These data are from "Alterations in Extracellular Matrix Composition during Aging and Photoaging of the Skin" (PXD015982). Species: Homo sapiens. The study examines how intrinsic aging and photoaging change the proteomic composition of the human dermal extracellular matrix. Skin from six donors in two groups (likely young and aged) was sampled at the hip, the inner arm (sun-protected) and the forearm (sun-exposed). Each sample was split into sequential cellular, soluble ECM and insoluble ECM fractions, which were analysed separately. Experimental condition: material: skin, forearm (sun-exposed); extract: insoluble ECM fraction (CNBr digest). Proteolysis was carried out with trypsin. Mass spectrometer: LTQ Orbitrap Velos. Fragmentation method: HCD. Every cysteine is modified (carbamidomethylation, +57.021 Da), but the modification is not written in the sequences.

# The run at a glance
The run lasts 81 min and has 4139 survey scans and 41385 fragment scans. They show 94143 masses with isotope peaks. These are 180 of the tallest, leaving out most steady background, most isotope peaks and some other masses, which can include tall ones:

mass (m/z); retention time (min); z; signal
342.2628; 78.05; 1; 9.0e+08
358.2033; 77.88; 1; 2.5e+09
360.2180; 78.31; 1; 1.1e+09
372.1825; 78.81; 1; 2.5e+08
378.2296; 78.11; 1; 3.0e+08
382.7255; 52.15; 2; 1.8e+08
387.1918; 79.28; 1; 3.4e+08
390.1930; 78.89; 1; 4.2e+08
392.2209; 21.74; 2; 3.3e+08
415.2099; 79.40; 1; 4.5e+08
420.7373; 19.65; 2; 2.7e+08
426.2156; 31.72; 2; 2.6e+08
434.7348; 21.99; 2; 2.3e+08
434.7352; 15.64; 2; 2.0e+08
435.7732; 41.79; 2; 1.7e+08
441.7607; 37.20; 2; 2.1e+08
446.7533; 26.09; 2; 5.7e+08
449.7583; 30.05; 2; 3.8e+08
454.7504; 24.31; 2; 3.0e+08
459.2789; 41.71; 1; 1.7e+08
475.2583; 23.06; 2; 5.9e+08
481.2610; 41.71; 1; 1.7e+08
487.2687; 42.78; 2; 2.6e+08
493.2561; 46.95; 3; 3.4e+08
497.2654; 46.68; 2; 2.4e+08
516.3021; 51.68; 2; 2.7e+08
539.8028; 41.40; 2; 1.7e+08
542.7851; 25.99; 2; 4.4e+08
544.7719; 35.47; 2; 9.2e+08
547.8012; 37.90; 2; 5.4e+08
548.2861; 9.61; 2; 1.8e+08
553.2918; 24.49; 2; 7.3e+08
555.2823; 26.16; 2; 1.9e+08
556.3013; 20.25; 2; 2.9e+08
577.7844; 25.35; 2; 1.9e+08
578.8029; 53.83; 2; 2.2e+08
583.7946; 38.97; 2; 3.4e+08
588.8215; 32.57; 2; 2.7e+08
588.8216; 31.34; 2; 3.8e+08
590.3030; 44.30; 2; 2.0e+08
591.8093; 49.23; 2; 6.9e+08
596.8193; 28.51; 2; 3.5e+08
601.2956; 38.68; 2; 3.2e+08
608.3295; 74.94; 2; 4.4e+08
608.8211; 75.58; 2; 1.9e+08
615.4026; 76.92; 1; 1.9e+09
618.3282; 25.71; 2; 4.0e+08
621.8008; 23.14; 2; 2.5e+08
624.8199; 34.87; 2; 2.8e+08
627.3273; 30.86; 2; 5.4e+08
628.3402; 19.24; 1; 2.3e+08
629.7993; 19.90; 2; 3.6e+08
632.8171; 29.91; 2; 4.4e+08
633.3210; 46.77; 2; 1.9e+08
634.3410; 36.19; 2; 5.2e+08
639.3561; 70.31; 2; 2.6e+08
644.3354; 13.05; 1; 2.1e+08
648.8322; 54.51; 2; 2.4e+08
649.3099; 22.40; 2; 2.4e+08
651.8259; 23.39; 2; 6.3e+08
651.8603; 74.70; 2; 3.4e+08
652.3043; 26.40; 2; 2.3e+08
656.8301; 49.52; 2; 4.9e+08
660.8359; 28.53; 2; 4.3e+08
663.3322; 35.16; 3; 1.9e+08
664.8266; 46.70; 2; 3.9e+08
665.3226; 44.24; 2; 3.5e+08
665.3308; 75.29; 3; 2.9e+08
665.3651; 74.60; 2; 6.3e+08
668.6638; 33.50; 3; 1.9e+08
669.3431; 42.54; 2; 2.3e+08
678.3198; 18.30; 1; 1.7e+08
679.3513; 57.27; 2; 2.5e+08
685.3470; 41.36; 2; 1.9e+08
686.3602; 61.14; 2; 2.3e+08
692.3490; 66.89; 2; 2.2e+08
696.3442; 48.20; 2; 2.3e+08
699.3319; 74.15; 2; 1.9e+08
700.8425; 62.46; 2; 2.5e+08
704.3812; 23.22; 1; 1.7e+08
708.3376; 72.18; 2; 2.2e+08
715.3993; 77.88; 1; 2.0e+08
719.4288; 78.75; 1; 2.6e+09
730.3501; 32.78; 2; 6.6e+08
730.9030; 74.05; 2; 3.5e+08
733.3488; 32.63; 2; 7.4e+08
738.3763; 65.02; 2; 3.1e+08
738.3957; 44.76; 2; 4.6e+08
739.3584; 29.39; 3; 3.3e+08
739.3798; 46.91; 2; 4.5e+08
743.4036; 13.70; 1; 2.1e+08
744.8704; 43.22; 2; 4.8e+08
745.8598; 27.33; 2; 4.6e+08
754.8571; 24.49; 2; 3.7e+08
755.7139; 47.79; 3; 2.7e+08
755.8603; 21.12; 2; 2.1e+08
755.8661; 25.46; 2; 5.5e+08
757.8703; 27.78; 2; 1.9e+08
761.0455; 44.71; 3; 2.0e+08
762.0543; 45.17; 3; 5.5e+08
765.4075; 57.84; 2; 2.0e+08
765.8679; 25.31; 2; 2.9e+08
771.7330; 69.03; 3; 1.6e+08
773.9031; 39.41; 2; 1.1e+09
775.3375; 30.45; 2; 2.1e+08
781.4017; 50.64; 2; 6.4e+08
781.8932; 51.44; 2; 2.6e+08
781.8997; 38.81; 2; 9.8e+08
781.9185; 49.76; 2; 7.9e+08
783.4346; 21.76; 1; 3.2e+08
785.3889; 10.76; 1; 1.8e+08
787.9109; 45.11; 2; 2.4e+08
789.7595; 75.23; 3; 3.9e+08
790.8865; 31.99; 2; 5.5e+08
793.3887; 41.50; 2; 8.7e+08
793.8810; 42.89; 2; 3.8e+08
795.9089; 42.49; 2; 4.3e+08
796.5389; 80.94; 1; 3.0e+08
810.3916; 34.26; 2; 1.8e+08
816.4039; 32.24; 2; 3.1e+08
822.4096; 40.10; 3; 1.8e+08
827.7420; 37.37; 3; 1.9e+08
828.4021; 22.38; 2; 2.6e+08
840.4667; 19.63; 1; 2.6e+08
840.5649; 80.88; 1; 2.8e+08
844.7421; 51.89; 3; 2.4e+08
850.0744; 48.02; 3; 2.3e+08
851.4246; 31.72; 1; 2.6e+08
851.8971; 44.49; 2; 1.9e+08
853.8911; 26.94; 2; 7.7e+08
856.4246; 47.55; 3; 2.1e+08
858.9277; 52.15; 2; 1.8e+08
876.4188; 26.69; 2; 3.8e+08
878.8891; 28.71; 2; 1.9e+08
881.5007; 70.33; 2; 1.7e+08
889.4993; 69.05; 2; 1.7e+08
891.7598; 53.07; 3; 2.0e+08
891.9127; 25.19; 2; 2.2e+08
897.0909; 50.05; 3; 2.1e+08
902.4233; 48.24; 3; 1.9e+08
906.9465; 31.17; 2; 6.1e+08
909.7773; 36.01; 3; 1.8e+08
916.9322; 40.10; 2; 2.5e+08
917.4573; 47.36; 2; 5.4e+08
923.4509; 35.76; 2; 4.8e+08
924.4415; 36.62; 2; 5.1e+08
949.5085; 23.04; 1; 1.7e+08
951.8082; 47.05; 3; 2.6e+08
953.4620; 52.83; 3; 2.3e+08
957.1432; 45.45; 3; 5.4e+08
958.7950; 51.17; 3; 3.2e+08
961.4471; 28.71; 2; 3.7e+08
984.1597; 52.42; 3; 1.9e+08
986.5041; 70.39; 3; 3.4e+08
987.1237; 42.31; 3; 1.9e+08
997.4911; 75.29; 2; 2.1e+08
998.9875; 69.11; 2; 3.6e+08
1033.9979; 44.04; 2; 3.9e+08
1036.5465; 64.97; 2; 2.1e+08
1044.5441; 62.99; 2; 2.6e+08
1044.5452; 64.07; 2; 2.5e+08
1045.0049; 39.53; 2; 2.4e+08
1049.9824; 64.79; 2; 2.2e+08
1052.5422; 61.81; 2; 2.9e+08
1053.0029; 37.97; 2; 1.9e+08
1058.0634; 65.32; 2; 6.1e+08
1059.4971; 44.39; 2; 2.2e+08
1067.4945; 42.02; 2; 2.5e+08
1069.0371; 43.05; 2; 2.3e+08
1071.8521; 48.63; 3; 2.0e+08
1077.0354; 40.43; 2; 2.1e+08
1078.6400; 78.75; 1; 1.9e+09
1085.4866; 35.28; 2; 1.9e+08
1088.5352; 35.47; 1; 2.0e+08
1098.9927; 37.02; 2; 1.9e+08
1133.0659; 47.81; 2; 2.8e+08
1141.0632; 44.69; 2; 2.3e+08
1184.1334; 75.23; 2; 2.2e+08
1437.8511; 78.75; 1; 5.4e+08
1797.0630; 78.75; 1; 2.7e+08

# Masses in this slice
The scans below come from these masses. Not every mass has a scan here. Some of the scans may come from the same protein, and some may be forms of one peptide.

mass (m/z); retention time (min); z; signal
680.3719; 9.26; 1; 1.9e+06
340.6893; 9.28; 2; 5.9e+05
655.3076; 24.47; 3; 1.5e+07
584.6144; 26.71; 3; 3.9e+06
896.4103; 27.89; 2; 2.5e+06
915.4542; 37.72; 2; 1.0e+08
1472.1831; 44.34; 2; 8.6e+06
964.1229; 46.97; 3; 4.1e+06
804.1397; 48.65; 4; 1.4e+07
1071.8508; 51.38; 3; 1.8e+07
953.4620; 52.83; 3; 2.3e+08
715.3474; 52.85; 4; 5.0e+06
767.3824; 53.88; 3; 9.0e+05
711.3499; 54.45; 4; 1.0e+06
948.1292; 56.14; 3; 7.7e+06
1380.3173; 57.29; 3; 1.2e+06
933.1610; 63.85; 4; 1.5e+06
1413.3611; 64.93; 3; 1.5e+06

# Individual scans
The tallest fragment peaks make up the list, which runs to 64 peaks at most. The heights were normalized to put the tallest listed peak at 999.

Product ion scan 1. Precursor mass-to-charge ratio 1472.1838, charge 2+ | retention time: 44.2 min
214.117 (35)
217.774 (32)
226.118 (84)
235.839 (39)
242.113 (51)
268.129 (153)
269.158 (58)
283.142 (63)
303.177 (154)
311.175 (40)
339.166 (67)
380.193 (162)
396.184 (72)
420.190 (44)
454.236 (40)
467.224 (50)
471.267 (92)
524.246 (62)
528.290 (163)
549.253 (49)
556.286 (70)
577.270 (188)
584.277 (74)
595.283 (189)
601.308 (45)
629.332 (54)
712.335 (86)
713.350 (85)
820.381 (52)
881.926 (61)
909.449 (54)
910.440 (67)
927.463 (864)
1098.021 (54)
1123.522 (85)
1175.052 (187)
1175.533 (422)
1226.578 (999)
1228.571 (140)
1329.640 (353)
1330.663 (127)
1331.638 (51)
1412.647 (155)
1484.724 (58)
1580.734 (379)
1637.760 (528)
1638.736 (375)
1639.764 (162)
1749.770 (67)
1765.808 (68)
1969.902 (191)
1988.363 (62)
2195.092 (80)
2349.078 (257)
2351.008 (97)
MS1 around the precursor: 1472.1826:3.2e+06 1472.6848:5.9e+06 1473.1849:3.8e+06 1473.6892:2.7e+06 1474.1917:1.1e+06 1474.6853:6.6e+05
Assignment: GPP[Oxidation]GAAGAPGPQGFQGPAGEP[Oxidation]GEP[Oxidation]GQTGPAGAR
P(correct): 0.70
Competing matches: other (0.30)
From: Collagen alpha-2(I) chain (COL1A2, P08123), if the peptide is right
Ion assignments:
ion	m/z
PQ internal	226.118
P[Oxidation]GA internal	242.113
b3	268.129
GPQ internal	283.142
y3	303.177
PP[Oxidation]GA internal	339.166
PGPQ internal	380.193
b5	396.184
y5-NH3	454.236
b6	467.224
y5	471.267
b7	524.246
y6	528.290
b8-H2O	577.270
b8	595.283
y7	629.332
y10-H2O	909.449
y10-NH3	910.440
y10	927.463
y23^2	1098.021
y25^2	1175.052
y13	1226.578
y15	1412.647
y17	1580.734
y18	1637.760
y19	1765.808
y21	1969.902
y25	2349.078

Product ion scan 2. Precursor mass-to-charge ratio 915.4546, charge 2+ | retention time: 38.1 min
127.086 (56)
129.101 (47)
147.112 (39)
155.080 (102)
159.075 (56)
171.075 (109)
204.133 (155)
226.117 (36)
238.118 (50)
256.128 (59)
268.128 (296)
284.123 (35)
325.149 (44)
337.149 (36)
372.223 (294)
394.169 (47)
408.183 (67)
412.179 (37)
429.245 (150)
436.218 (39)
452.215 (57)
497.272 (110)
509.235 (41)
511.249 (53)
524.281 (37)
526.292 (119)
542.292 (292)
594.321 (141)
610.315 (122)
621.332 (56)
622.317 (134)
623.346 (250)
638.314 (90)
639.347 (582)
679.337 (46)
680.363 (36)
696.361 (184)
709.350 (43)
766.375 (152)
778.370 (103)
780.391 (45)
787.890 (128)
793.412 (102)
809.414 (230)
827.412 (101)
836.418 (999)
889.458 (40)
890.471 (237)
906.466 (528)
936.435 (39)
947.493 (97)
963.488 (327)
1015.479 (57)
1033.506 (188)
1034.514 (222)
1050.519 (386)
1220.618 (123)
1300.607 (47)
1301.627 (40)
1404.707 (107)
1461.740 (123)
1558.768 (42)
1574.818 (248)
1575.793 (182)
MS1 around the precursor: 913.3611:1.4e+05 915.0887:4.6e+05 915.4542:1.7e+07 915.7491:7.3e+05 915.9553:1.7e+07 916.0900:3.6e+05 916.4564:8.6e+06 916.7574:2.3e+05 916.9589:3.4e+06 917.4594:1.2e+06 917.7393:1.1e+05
Assignment: TGPP[Oxidation]GPSGISGPP[Oxidation]GPP[Oxidation]GPAGK
P(correct): 0.75
Competing matches: other (0.25)
From: Collagen alpha-2(I) chain (COL1A2, P08123), if the peptide is right
Ion assignments:
ion	m/z
GP-CO internal	127.086
y1-H2O	129.101
y1	147.112
GP internal	155.080
b2	159.075
P[Oxidation]G internal	171.075
y2	204.133
GPA internal	226.117
b3-H2O	238.118
b3	256.128
GPP[Oxidation] internal	268.128
GPP[Oxidation]G internal	325.149
y4	372.223
b5-H2O	408.183
P[Oxidation]GPSG internal	412.179
y5	429.245
PP[Oxidation]GPA internal	436.218
PP[Oxidation]GPS internal	452.215
PP[Oxidation]GPSG internal	509.235
y6	542.292
y7-NH3	622.317
y7	639.347
y8-NH3	679.337
y8	696.361
b9	780.391
y18^2	787.890
y9	809.414
y19-H2O^2	827.412
y19^2	836.418
y10	906.466
y11	963.488
y12	1050.519
y14	1220.618
y16	1404.707
y17	1461.740

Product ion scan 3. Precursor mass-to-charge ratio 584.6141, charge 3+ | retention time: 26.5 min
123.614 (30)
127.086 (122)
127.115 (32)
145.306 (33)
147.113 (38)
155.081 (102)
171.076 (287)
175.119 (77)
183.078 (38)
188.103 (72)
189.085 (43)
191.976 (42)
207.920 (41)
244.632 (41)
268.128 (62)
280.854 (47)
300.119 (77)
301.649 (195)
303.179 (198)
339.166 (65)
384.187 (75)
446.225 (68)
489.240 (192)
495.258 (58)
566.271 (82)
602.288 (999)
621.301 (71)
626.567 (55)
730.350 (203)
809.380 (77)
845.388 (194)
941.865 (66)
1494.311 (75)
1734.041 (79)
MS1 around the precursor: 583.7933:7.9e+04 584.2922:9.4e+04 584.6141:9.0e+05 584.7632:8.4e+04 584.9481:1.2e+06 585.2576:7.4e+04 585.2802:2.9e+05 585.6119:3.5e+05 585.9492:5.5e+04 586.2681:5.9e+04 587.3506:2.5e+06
Assignment: GPP[Oxidation]GAVGSP[Oxidation]GVNGAP[Oxidation]GEAGR
P(correct): 0.35
Competing matches: other (0.65)
From: Collagen alpha-2(I) chain (COL1A2, P08123), if the peptide is right
Ion assignments:
ion	m/z
a2	127.086
b2	155.081
P[Oxidation]G internal	171.076
y1	175.119
b3	268.128
P[Oxidation]GE internal	300.119
y6^2	301.649
y3	303.179
PP[Oxidation]GA internal	339.166
P[Oxidation]GVN internal	384.187
y5	489.240
b6	495.258
y6	602.288
b8-H2O	621.301
y8	730.350
b10	809.380

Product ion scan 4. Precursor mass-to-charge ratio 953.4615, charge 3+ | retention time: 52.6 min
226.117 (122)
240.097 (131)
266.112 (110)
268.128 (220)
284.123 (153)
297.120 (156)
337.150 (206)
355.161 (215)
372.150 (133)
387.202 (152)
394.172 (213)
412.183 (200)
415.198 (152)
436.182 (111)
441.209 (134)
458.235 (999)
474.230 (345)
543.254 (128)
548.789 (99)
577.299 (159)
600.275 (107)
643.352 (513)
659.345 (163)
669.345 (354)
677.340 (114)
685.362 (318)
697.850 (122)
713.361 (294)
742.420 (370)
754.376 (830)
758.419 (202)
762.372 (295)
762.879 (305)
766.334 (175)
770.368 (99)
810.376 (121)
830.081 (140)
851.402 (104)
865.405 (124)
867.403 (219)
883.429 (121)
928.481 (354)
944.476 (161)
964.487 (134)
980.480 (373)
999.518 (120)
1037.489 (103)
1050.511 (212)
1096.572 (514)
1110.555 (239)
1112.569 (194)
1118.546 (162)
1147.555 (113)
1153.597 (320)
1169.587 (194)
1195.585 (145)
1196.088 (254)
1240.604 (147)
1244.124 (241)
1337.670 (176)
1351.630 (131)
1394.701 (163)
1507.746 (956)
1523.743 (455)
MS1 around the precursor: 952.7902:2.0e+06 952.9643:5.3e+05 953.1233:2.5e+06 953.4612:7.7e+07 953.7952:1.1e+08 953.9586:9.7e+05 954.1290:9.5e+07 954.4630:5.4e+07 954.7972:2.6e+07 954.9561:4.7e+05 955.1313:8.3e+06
Assignment: GEQGPP[Oxidation]GPP[Oxidation]GFQGLP[Oxidation]GPSGPAGEVGKPGER
P(correct): 0.35
Competing matches: other (0.65)
From: Collagen alpha-2(I) chain (COL1A2, P08123), if the peptide is right
Ion assignments:
ion	m/z
GPA internal	226.117
PGE-H2O internal	266.112
GPP[Oxidation] internal	268.128
PGE internal	284.123
b3-H2O	297.120
P[Oxidation]GPS internal	355.161
b4	372.150
EQGP internal	412.183
PP[Oxidation]GF internal	415.198
y4-NH3	441.209
y4	458.235
PP[Oxidation]GFQ internal	543.254
y11^2	548.789
y12^2	577.299
PP[Oxidation]GFQG internal	600.275
y6	643.352
y14^2	669.345
y15^2	697.850
y7	742.420
y16^2	754.376
y9	928.481
y10	999.518
y11	1096.572
y23^2	1110.555
y12	1153.597
y25^2	1195.585
y25^2+i	1196.088
y26^2	1244.124
y14	1337.670
b14	1351.630
y15	1394.701
y16	1507.746

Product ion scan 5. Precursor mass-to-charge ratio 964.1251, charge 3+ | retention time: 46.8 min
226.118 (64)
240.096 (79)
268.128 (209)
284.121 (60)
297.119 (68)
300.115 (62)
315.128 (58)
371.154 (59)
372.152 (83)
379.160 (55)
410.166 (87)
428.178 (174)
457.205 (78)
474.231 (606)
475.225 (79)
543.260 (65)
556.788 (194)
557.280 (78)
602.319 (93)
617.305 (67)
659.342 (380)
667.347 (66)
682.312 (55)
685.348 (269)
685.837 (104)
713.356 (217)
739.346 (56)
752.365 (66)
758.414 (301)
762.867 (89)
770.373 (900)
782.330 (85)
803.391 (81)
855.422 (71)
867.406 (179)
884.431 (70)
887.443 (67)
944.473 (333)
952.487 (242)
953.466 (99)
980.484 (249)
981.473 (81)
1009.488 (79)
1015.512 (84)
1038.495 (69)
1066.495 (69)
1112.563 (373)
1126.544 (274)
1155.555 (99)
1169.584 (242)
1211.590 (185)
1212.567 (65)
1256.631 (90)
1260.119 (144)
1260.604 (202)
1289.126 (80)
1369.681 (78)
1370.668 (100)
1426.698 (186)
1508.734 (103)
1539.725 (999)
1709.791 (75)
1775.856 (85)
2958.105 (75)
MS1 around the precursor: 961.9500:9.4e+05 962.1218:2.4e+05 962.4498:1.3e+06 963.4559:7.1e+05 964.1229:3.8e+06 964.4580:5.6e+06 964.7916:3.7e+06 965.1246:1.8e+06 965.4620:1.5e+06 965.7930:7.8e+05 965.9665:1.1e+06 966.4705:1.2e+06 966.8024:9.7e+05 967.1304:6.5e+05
Assignment: GEQGPP[Oxidation]GPP[Oxidation]GFQGLP[Oxidation]GP[Oxidation]SGPAGEVGKP[Oxidation]GER
P(correct): 0.70
Competing matches: other (0.30)
From: Collagen alpha-2(I) chain (COL1A2, P08123), if the peptide is right
Ion assignments:
ion	m/z
GPA internal	226.118
GPP[Oxidation] internal	268.128
P[Oxidation]GP[Oxidation] internal	284.121
b3-H2O	297.119
b3	315.128
P[Oxidation]GP[Oxidation]S internal	371.154
b4	372.152
P[Oxidation]GP[Oxidation]SG internal	428.178
y4-NH3	457.205
y4	474.231
y11^2	556.788
y5	602.319
y6	659.342
y14^2	685.348
y7	758.414
y16^2	770.373
y18^2	855.422
y8	887.443
y9	944.473
y10	1015.512
y11	1112.563
y23^2	1126.544
y12	1169.584
y25^2	1211.590
y13	1256.631
y26^2	1260.119
y14	1369.681
y15	1426.698
y16	1539.725

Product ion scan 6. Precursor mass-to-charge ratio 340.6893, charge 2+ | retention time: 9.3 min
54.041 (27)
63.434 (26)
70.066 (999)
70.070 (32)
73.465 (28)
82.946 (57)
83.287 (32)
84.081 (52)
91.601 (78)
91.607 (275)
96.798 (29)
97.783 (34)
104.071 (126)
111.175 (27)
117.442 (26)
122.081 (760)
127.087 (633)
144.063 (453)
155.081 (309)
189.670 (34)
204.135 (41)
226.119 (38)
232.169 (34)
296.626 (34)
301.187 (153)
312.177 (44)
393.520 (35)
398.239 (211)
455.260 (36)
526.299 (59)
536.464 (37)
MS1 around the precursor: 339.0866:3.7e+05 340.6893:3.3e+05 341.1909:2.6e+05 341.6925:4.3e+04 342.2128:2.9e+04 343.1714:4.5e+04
Assignment: GPAGPPGK
P(correct): 0.99
From: Collagen alpha-2(I) chain (COL1A2, P08123)
Ion assignments:
ion	m/z
imm(P)	70.066
imm(K-NH3)	84.081
a2	127.087
b2	155.081
y2	204.135
b3	226.119
y3	301.187
y7^2	312.177
y4	398.239
y5	455.260
y6	526.299

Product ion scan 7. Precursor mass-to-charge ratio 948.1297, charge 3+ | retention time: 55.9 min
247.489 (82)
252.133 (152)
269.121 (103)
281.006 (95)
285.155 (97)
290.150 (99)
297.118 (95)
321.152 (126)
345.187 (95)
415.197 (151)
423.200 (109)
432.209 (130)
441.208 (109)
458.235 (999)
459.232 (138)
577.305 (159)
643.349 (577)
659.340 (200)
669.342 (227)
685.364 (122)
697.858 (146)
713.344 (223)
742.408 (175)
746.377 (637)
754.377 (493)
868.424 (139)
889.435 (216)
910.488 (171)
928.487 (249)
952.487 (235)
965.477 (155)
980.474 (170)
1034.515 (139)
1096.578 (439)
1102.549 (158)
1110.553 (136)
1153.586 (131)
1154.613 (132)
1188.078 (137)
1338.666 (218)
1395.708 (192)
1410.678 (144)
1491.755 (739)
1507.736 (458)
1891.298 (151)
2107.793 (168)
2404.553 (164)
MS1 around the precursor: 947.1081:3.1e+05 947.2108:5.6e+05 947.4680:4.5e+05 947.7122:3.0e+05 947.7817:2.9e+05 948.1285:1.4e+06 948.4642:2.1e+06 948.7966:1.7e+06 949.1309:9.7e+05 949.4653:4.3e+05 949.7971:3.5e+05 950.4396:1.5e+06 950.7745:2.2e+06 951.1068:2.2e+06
Assignment: GEQGPPGPP[Oxidation]GFQGLP[Oxidation]GPSGPAGEVGKPGER
P(correct): 0.15
Competing matches: GEQGPP[Oxidation]GPP[Oxidation]GFQGLPGPSGPAGEVGKPGER (0.10); GEQGPP[Oxidation]GPPGFQGLP[Oxidation]GPSGPAGEVGKPGER (0.05); other (0.70)
Same sequence; the site is what is uncertain.
From: Collagen alpha-2(I) chain (COL1A2, P08123), if the peptide is right
Ion assignments, assuming the first:
ion	m/z
GPP internal	252.133
y5-NH3^2	285.155
b3-H2O	297.118
PP[Oxidation]GF internal	415.197
y4-NH3	441.208
y4	458.235
y12^2	577.305
y6	643.349
y14^2	669.342
y15^2	697.858
y7	742.408
y16^2	754.377
y9-H2O	910.488
y9	928.487
y11	1096.578
y23^2	1110.553
y12	1153.586
y16	1507.736

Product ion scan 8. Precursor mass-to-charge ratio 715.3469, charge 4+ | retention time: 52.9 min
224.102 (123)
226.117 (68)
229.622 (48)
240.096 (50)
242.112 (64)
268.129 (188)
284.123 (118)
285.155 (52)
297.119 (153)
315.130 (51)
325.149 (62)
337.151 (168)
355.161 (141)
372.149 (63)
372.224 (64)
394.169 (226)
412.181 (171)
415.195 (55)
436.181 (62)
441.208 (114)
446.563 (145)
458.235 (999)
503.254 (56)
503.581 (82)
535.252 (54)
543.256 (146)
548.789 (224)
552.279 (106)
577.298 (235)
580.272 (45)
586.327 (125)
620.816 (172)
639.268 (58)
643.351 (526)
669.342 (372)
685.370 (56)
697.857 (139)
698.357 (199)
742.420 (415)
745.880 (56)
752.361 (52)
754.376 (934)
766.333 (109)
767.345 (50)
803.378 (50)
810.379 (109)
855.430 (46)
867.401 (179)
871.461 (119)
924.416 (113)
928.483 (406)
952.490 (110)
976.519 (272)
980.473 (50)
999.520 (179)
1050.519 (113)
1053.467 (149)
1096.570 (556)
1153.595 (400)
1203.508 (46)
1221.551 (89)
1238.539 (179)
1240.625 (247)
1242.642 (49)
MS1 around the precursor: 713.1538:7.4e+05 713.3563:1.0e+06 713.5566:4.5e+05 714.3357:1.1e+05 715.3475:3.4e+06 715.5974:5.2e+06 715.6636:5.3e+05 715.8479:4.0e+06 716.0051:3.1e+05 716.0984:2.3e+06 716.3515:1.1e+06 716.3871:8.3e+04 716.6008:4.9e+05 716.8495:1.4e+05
Assignment: GEQGPP[Oxidation]GPP[Oxidation]GFQGLP[Oxidation]GPSGPAGEVGKPGER
P(correct): 0.65
Competing matches: other (0.35)
From: Collagen alpha-2(I) chain (COL1A2, P08123), if the peptide is right
Ion assignments:
ion	m/z
GPS-H2O internal	224.102
GPA internal	226.117
y4^2	229.622
GPS internal	242.112
GPP[Oxidation] internal	268.129
PGE internal	284.123
y5-NH3^2	285.155
b3-H2O	297.119
b3	315.130
GPP[Oxidation]G internal	325.149
P[Oxidation]GPS internal	355.161
b4	372.149
EQGP internal	412.181
PP[Oxidation]GF internal	415.195
y4-NH3	441.208
y14^3	446.563
y4	458.235
y16^3	503.254
PP[Oxidation]GPP[Oxidation]G internal	535.252
PP[Oxidation]GFQ internal	543.256
y11^2	548.789
y12^2	577.298
y5	586.327
y13^2	620.816
b7	639.268
y6	643.351
y14^2	669.342
y15^2	697.857
y15^2+i	698.357
y7	742.420
y16^2	754.376
y8	871.461
y9	928.483
y10	999.520
b11	1053.467
y11	1096.570
y12	1153.595
b13	1238.539
y13	1240.625

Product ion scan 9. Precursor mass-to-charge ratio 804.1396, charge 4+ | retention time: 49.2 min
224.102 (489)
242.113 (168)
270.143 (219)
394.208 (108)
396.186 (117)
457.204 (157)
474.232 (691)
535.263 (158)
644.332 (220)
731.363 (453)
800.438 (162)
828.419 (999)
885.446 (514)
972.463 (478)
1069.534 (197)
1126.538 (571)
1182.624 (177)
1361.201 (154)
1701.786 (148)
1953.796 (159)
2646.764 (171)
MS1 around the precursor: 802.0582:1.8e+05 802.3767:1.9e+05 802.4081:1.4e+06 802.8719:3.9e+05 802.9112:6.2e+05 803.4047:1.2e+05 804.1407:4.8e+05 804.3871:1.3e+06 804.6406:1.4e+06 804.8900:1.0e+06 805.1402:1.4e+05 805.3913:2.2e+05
Assignment: GPSGPP[Oxidation]GPDGNKGEP[Oxidation]GVVGAVGTAGPSGPSGLP[Oxidation]GER
P(correct): 0.35
Competing matches: other (0.65)
From: Collagen alpha-2(I) chain (COL1A2, P08123), if the peptide is right
Ion assignments:
ion	m/z
b3-H2O	224.102
b3	242.113
P[Oxidation]GV internal	270.143
b5	396.186
y4-NH3	457.204
y4	474.232
y11^2	535.263
y6	644.332
y7	731.363
y8	828.419
y9	885.446
y10	972.463
y11	1069.534
y12	1126.538

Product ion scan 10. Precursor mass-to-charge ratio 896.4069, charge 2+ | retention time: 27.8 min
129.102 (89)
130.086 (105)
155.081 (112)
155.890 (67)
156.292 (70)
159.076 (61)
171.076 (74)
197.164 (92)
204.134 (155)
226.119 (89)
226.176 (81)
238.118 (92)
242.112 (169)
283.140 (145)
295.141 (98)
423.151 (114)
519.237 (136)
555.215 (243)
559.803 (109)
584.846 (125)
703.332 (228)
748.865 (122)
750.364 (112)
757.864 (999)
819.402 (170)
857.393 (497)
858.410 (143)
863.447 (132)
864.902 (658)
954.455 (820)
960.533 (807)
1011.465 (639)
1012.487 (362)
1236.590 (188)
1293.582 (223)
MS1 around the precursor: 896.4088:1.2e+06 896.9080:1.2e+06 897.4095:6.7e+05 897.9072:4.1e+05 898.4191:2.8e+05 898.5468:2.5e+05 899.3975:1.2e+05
Assignment: GEPGSAGPQGPPGPSGEEGK
P(correct): 0.90
From: Collagen alpha-2(I) chain (COL1A2, P08123)
Ion assignments:
ion	m/z
y1-H2O	129.102
y1-NH3	130.086
a2	159.076
y2	204.134
AGP internal	226.119
PGS internal	242.112
GPQ internal	283.140
y5	519.237
y7	703.332
y9	857.393
y10	954.455
y11	1011.465
y13	1236.590
y14	1293.582

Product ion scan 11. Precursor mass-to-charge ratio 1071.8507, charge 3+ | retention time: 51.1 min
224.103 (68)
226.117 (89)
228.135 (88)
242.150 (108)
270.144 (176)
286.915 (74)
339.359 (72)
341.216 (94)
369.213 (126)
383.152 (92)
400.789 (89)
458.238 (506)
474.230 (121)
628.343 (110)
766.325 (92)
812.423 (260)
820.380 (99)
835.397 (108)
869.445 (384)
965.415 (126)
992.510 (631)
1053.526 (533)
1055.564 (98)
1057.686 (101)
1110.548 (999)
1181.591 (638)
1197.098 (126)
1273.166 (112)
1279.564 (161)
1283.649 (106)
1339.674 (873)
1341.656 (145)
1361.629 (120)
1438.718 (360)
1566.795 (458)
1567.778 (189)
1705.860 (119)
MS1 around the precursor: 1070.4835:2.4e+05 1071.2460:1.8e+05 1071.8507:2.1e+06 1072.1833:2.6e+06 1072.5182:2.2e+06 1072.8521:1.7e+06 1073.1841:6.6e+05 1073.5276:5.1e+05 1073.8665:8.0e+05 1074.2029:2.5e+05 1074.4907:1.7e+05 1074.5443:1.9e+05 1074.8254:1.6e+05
Assignment: GPSGP[Oxidation]P[Oxidation]GPDGNKGEP[Oxidation]GVVGAVGTAGPSGPSGLPGER
P(correct): 0.15
Competing matches: GPSGPP[Oxidation]GP[Oxidation]DGNKGEP[Oxidation]GVVGAVGTAGPSGPSGLPGER (0.15); other (0.70)
Same sequence; the site is what is uncertain.
From: Collagen alpha-2(I) chain (COL1A2, P08123), if the peptide is right
Ion assignments, assuming the first:
ion	m/z
b3-H2O	224.103
AGP internal	226.117
VGA internal	228.135
P[Oxidation]GV internal	270.144
P[Oxidation]GVV internal	369.213
y4	458.238
y6	628.343
b17-NH3^2	766.325
y8	812.423
y9	869.445
b11	965.415
y11	1053.526
y12	1110.548
y13	1181.591
b14	1279.564
y15	1339.674
y16	1438.718
y18	1566.795

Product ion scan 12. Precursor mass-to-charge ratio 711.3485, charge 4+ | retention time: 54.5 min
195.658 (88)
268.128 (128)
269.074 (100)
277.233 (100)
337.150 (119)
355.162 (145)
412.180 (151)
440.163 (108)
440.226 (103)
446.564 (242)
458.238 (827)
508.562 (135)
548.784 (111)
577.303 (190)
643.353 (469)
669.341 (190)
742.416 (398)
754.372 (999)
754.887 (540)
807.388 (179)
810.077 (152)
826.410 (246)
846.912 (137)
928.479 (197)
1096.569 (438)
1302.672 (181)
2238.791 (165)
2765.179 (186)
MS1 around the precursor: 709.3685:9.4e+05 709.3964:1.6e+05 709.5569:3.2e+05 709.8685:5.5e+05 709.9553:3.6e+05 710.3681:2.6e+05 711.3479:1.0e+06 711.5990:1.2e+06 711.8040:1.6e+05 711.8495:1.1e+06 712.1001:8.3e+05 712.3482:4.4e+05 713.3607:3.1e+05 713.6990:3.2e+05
Assignment: GEQGPPGPP[Oxidation]GFQGLP[Oxidation]GPSGPAGEVGKPGER
P(correct): 0.20
Competing matches: GEQGPP[Oxidation]GPPGFQGLP[Oxidation]GPSGPAGEVGKPGER (0.20); other (0.60)
Same sequence; the site is what is uncertain.
From: Collagen alpha-2(I) chain (COL1A2, P08123), if the peptide is right
Ion assignments, assuming the first:
ion	m/z
GPP[Oxidation] internal	268.128
P[Oxidation]GPS internal	355.162
EQGP internal	412.180
y4-H2O	440.226
y14^3	446.564
y4	458.238
y11^2	548.784
y12^2	577.303
y6	643.353
y14^2	669.341
y7	742.416
y16^2	754.372
y9	928.479
y11	1096.569

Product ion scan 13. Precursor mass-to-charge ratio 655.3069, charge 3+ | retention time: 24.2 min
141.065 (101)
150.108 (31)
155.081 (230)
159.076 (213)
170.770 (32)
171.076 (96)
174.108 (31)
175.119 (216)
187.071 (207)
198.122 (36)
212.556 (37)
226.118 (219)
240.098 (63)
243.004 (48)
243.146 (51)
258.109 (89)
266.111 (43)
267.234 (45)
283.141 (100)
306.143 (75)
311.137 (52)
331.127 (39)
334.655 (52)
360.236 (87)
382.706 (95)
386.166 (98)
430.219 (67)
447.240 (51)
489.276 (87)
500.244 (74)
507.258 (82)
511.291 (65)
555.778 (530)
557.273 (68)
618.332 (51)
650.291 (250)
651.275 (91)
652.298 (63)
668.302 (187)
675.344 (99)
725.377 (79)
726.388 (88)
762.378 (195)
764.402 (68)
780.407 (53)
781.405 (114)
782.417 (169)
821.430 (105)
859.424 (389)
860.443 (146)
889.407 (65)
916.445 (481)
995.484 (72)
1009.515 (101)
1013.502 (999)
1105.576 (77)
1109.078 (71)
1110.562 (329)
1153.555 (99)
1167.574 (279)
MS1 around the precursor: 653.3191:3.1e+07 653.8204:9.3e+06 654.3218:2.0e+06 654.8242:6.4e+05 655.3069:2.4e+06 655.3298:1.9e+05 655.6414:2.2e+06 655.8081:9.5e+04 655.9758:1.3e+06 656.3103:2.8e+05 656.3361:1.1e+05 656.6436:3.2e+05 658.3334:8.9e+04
Assignment: GEP[Oxidation]GSAGPQGPPGPSGEEGKR
P(correct): 0.70
Competing matches: GEPGSAGP[Oxidation]QGPPGPSGEEGKR (0.05); other (0.25)
Same sequence; the site is what is uncertain.
From: Collagen alpha-2(I) chain (COL1A2, P08123), if the peptide is right
Ion assignments, assuming the first:
ion	m/z
GP internal	155.081
a2	159.076
P[Oxidation]G internal	171.076
y1	175.119
b2	187.071
PQ internal	226.118
P[Oxidation]GS-H2O internal	240.098
P[Oxidation]GS internal	258.109
GPQ internal	283.141
y3	360.236
P[Oxidation]GSAG internal	386.166
y8^2	430.219
y4	489.276
y10^2	507.258
y11^2	555.778
y5	618.332
b8-H2O	651.275
y6	675.344
y7	762.378
y8	859.424
y9	916.445
y10-H2O	995.484
y10	1013.502
y11	1110.562
y12	1167.574

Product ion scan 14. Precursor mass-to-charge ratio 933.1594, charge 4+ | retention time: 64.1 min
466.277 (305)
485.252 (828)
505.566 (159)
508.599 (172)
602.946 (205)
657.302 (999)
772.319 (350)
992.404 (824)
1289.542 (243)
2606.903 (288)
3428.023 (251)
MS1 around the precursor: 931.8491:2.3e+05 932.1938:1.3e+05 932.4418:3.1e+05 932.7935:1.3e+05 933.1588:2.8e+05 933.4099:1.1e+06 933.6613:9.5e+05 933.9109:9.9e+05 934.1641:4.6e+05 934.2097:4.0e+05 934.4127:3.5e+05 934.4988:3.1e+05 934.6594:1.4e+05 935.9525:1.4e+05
Assignment: unidentified

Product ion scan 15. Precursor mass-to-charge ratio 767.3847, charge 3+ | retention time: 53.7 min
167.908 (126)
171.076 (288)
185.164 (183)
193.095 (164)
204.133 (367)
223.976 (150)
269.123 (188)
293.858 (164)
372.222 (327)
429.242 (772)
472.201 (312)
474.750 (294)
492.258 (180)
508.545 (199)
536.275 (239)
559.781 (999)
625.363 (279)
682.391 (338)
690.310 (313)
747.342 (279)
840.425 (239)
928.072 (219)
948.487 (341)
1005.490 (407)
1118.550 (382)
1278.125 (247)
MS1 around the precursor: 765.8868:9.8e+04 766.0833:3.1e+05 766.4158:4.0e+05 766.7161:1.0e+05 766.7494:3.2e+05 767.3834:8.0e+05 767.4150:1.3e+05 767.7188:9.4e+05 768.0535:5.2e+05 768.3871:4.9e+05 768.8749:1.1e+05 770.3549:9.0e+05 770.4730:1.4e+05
Assignment: unidentified

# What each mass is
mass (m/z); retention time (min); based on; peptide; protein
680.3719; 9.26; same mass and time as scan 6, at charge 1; GPAGPPGK; COL1A2
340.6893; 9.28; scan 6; GPAGPPGK; COL1A2
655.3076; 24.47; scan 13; GEP[Oxidation]GSAGPQGPPGPSGEEGKR (uncertain); COL1A2, if the peptide is right
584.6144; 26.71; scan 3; GPP[Oxidation]GAVGSP[Oxidation]GVNGAP[Oxidation]GEAGR (only a guess); COL1A2, if the peptide is right
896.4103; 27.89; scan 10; GEPGSAGPQGPPGPSGEEGK; COL1A2
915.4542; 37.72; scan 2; TGPP[Oxidation]GPSGISGPP[Oxidation]GPP[Oxidation]GPAGK (uncertain); COL1A2, if the peptide is right
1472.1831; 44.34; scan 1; GPP[Oxidation]GAAGAPGPQGFQGPAGEP[Oxidation]GEP[Oxidation]GQTGPAGAR (uncertain); COL1A2, if the peptide is right
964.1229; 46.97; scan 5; GEQGPP[Oxidation]GPP[Oxidation]GFQGLP[Oxidation]GP[Oxidation]SGPAGEVGKP[Oxidation]GER (uncertain); COL1A2, if the peptide is right
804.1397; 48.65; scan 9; GPSGPP[Oxidation]GPDGNKGEP[Oxidation]GVVGAVGTAGPSGPSGLP[Oxidation]GER (only a guess); COL1A2, if the peptide is right
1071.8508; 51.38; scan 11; GPSGP[Oxidation]P[Oxidation]GPDGNKGEP[Oxidation]GVVGAVGTAGPSGPSGLPGER (only a guess); COL1A2, if the peptide is right
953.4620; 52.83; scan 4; GEQGPP[Oxidation]GPP[Oxidation]GFQGLP[Oxidation]GPSGPAGEVGKPGER (only a guess); COL1A2, if the peptide is right
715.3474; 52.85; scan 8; GEQGPP[Oxidation]GPP[Oxidation]GFQGLP[Oxidation]GPSGPAGEVGKPGER (uncertain); COL1A2, if the peptide is right
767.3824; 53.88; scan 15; no label; -
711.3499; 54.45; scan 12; GEQGPPGPP[Oxidation]GFQGLP[Oxidation]GPSGPAGEVGKPGER (only a guess); COL1A2, if the peptide is right
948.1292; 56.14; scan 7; GEQGPPGPP[Oxidation]GFQGLP[Oxidation]GPSGPAGEVGKPGER (only a guess); COL1A2, if the peptide is right
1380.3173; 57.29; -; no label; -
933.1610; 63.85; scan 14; no label; -
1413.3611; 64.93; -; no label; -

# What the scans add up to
- Scans 6 and 10: 2 peptides of Collagen alpha-2(I) chain (COL1A2, P08123). These scans cover residues 133-140 and 361-380 of its 1366 residues. Scans 1, 2, 3, 4, 5, 7, 8, 9, 11, 12 and 13 may belong here too.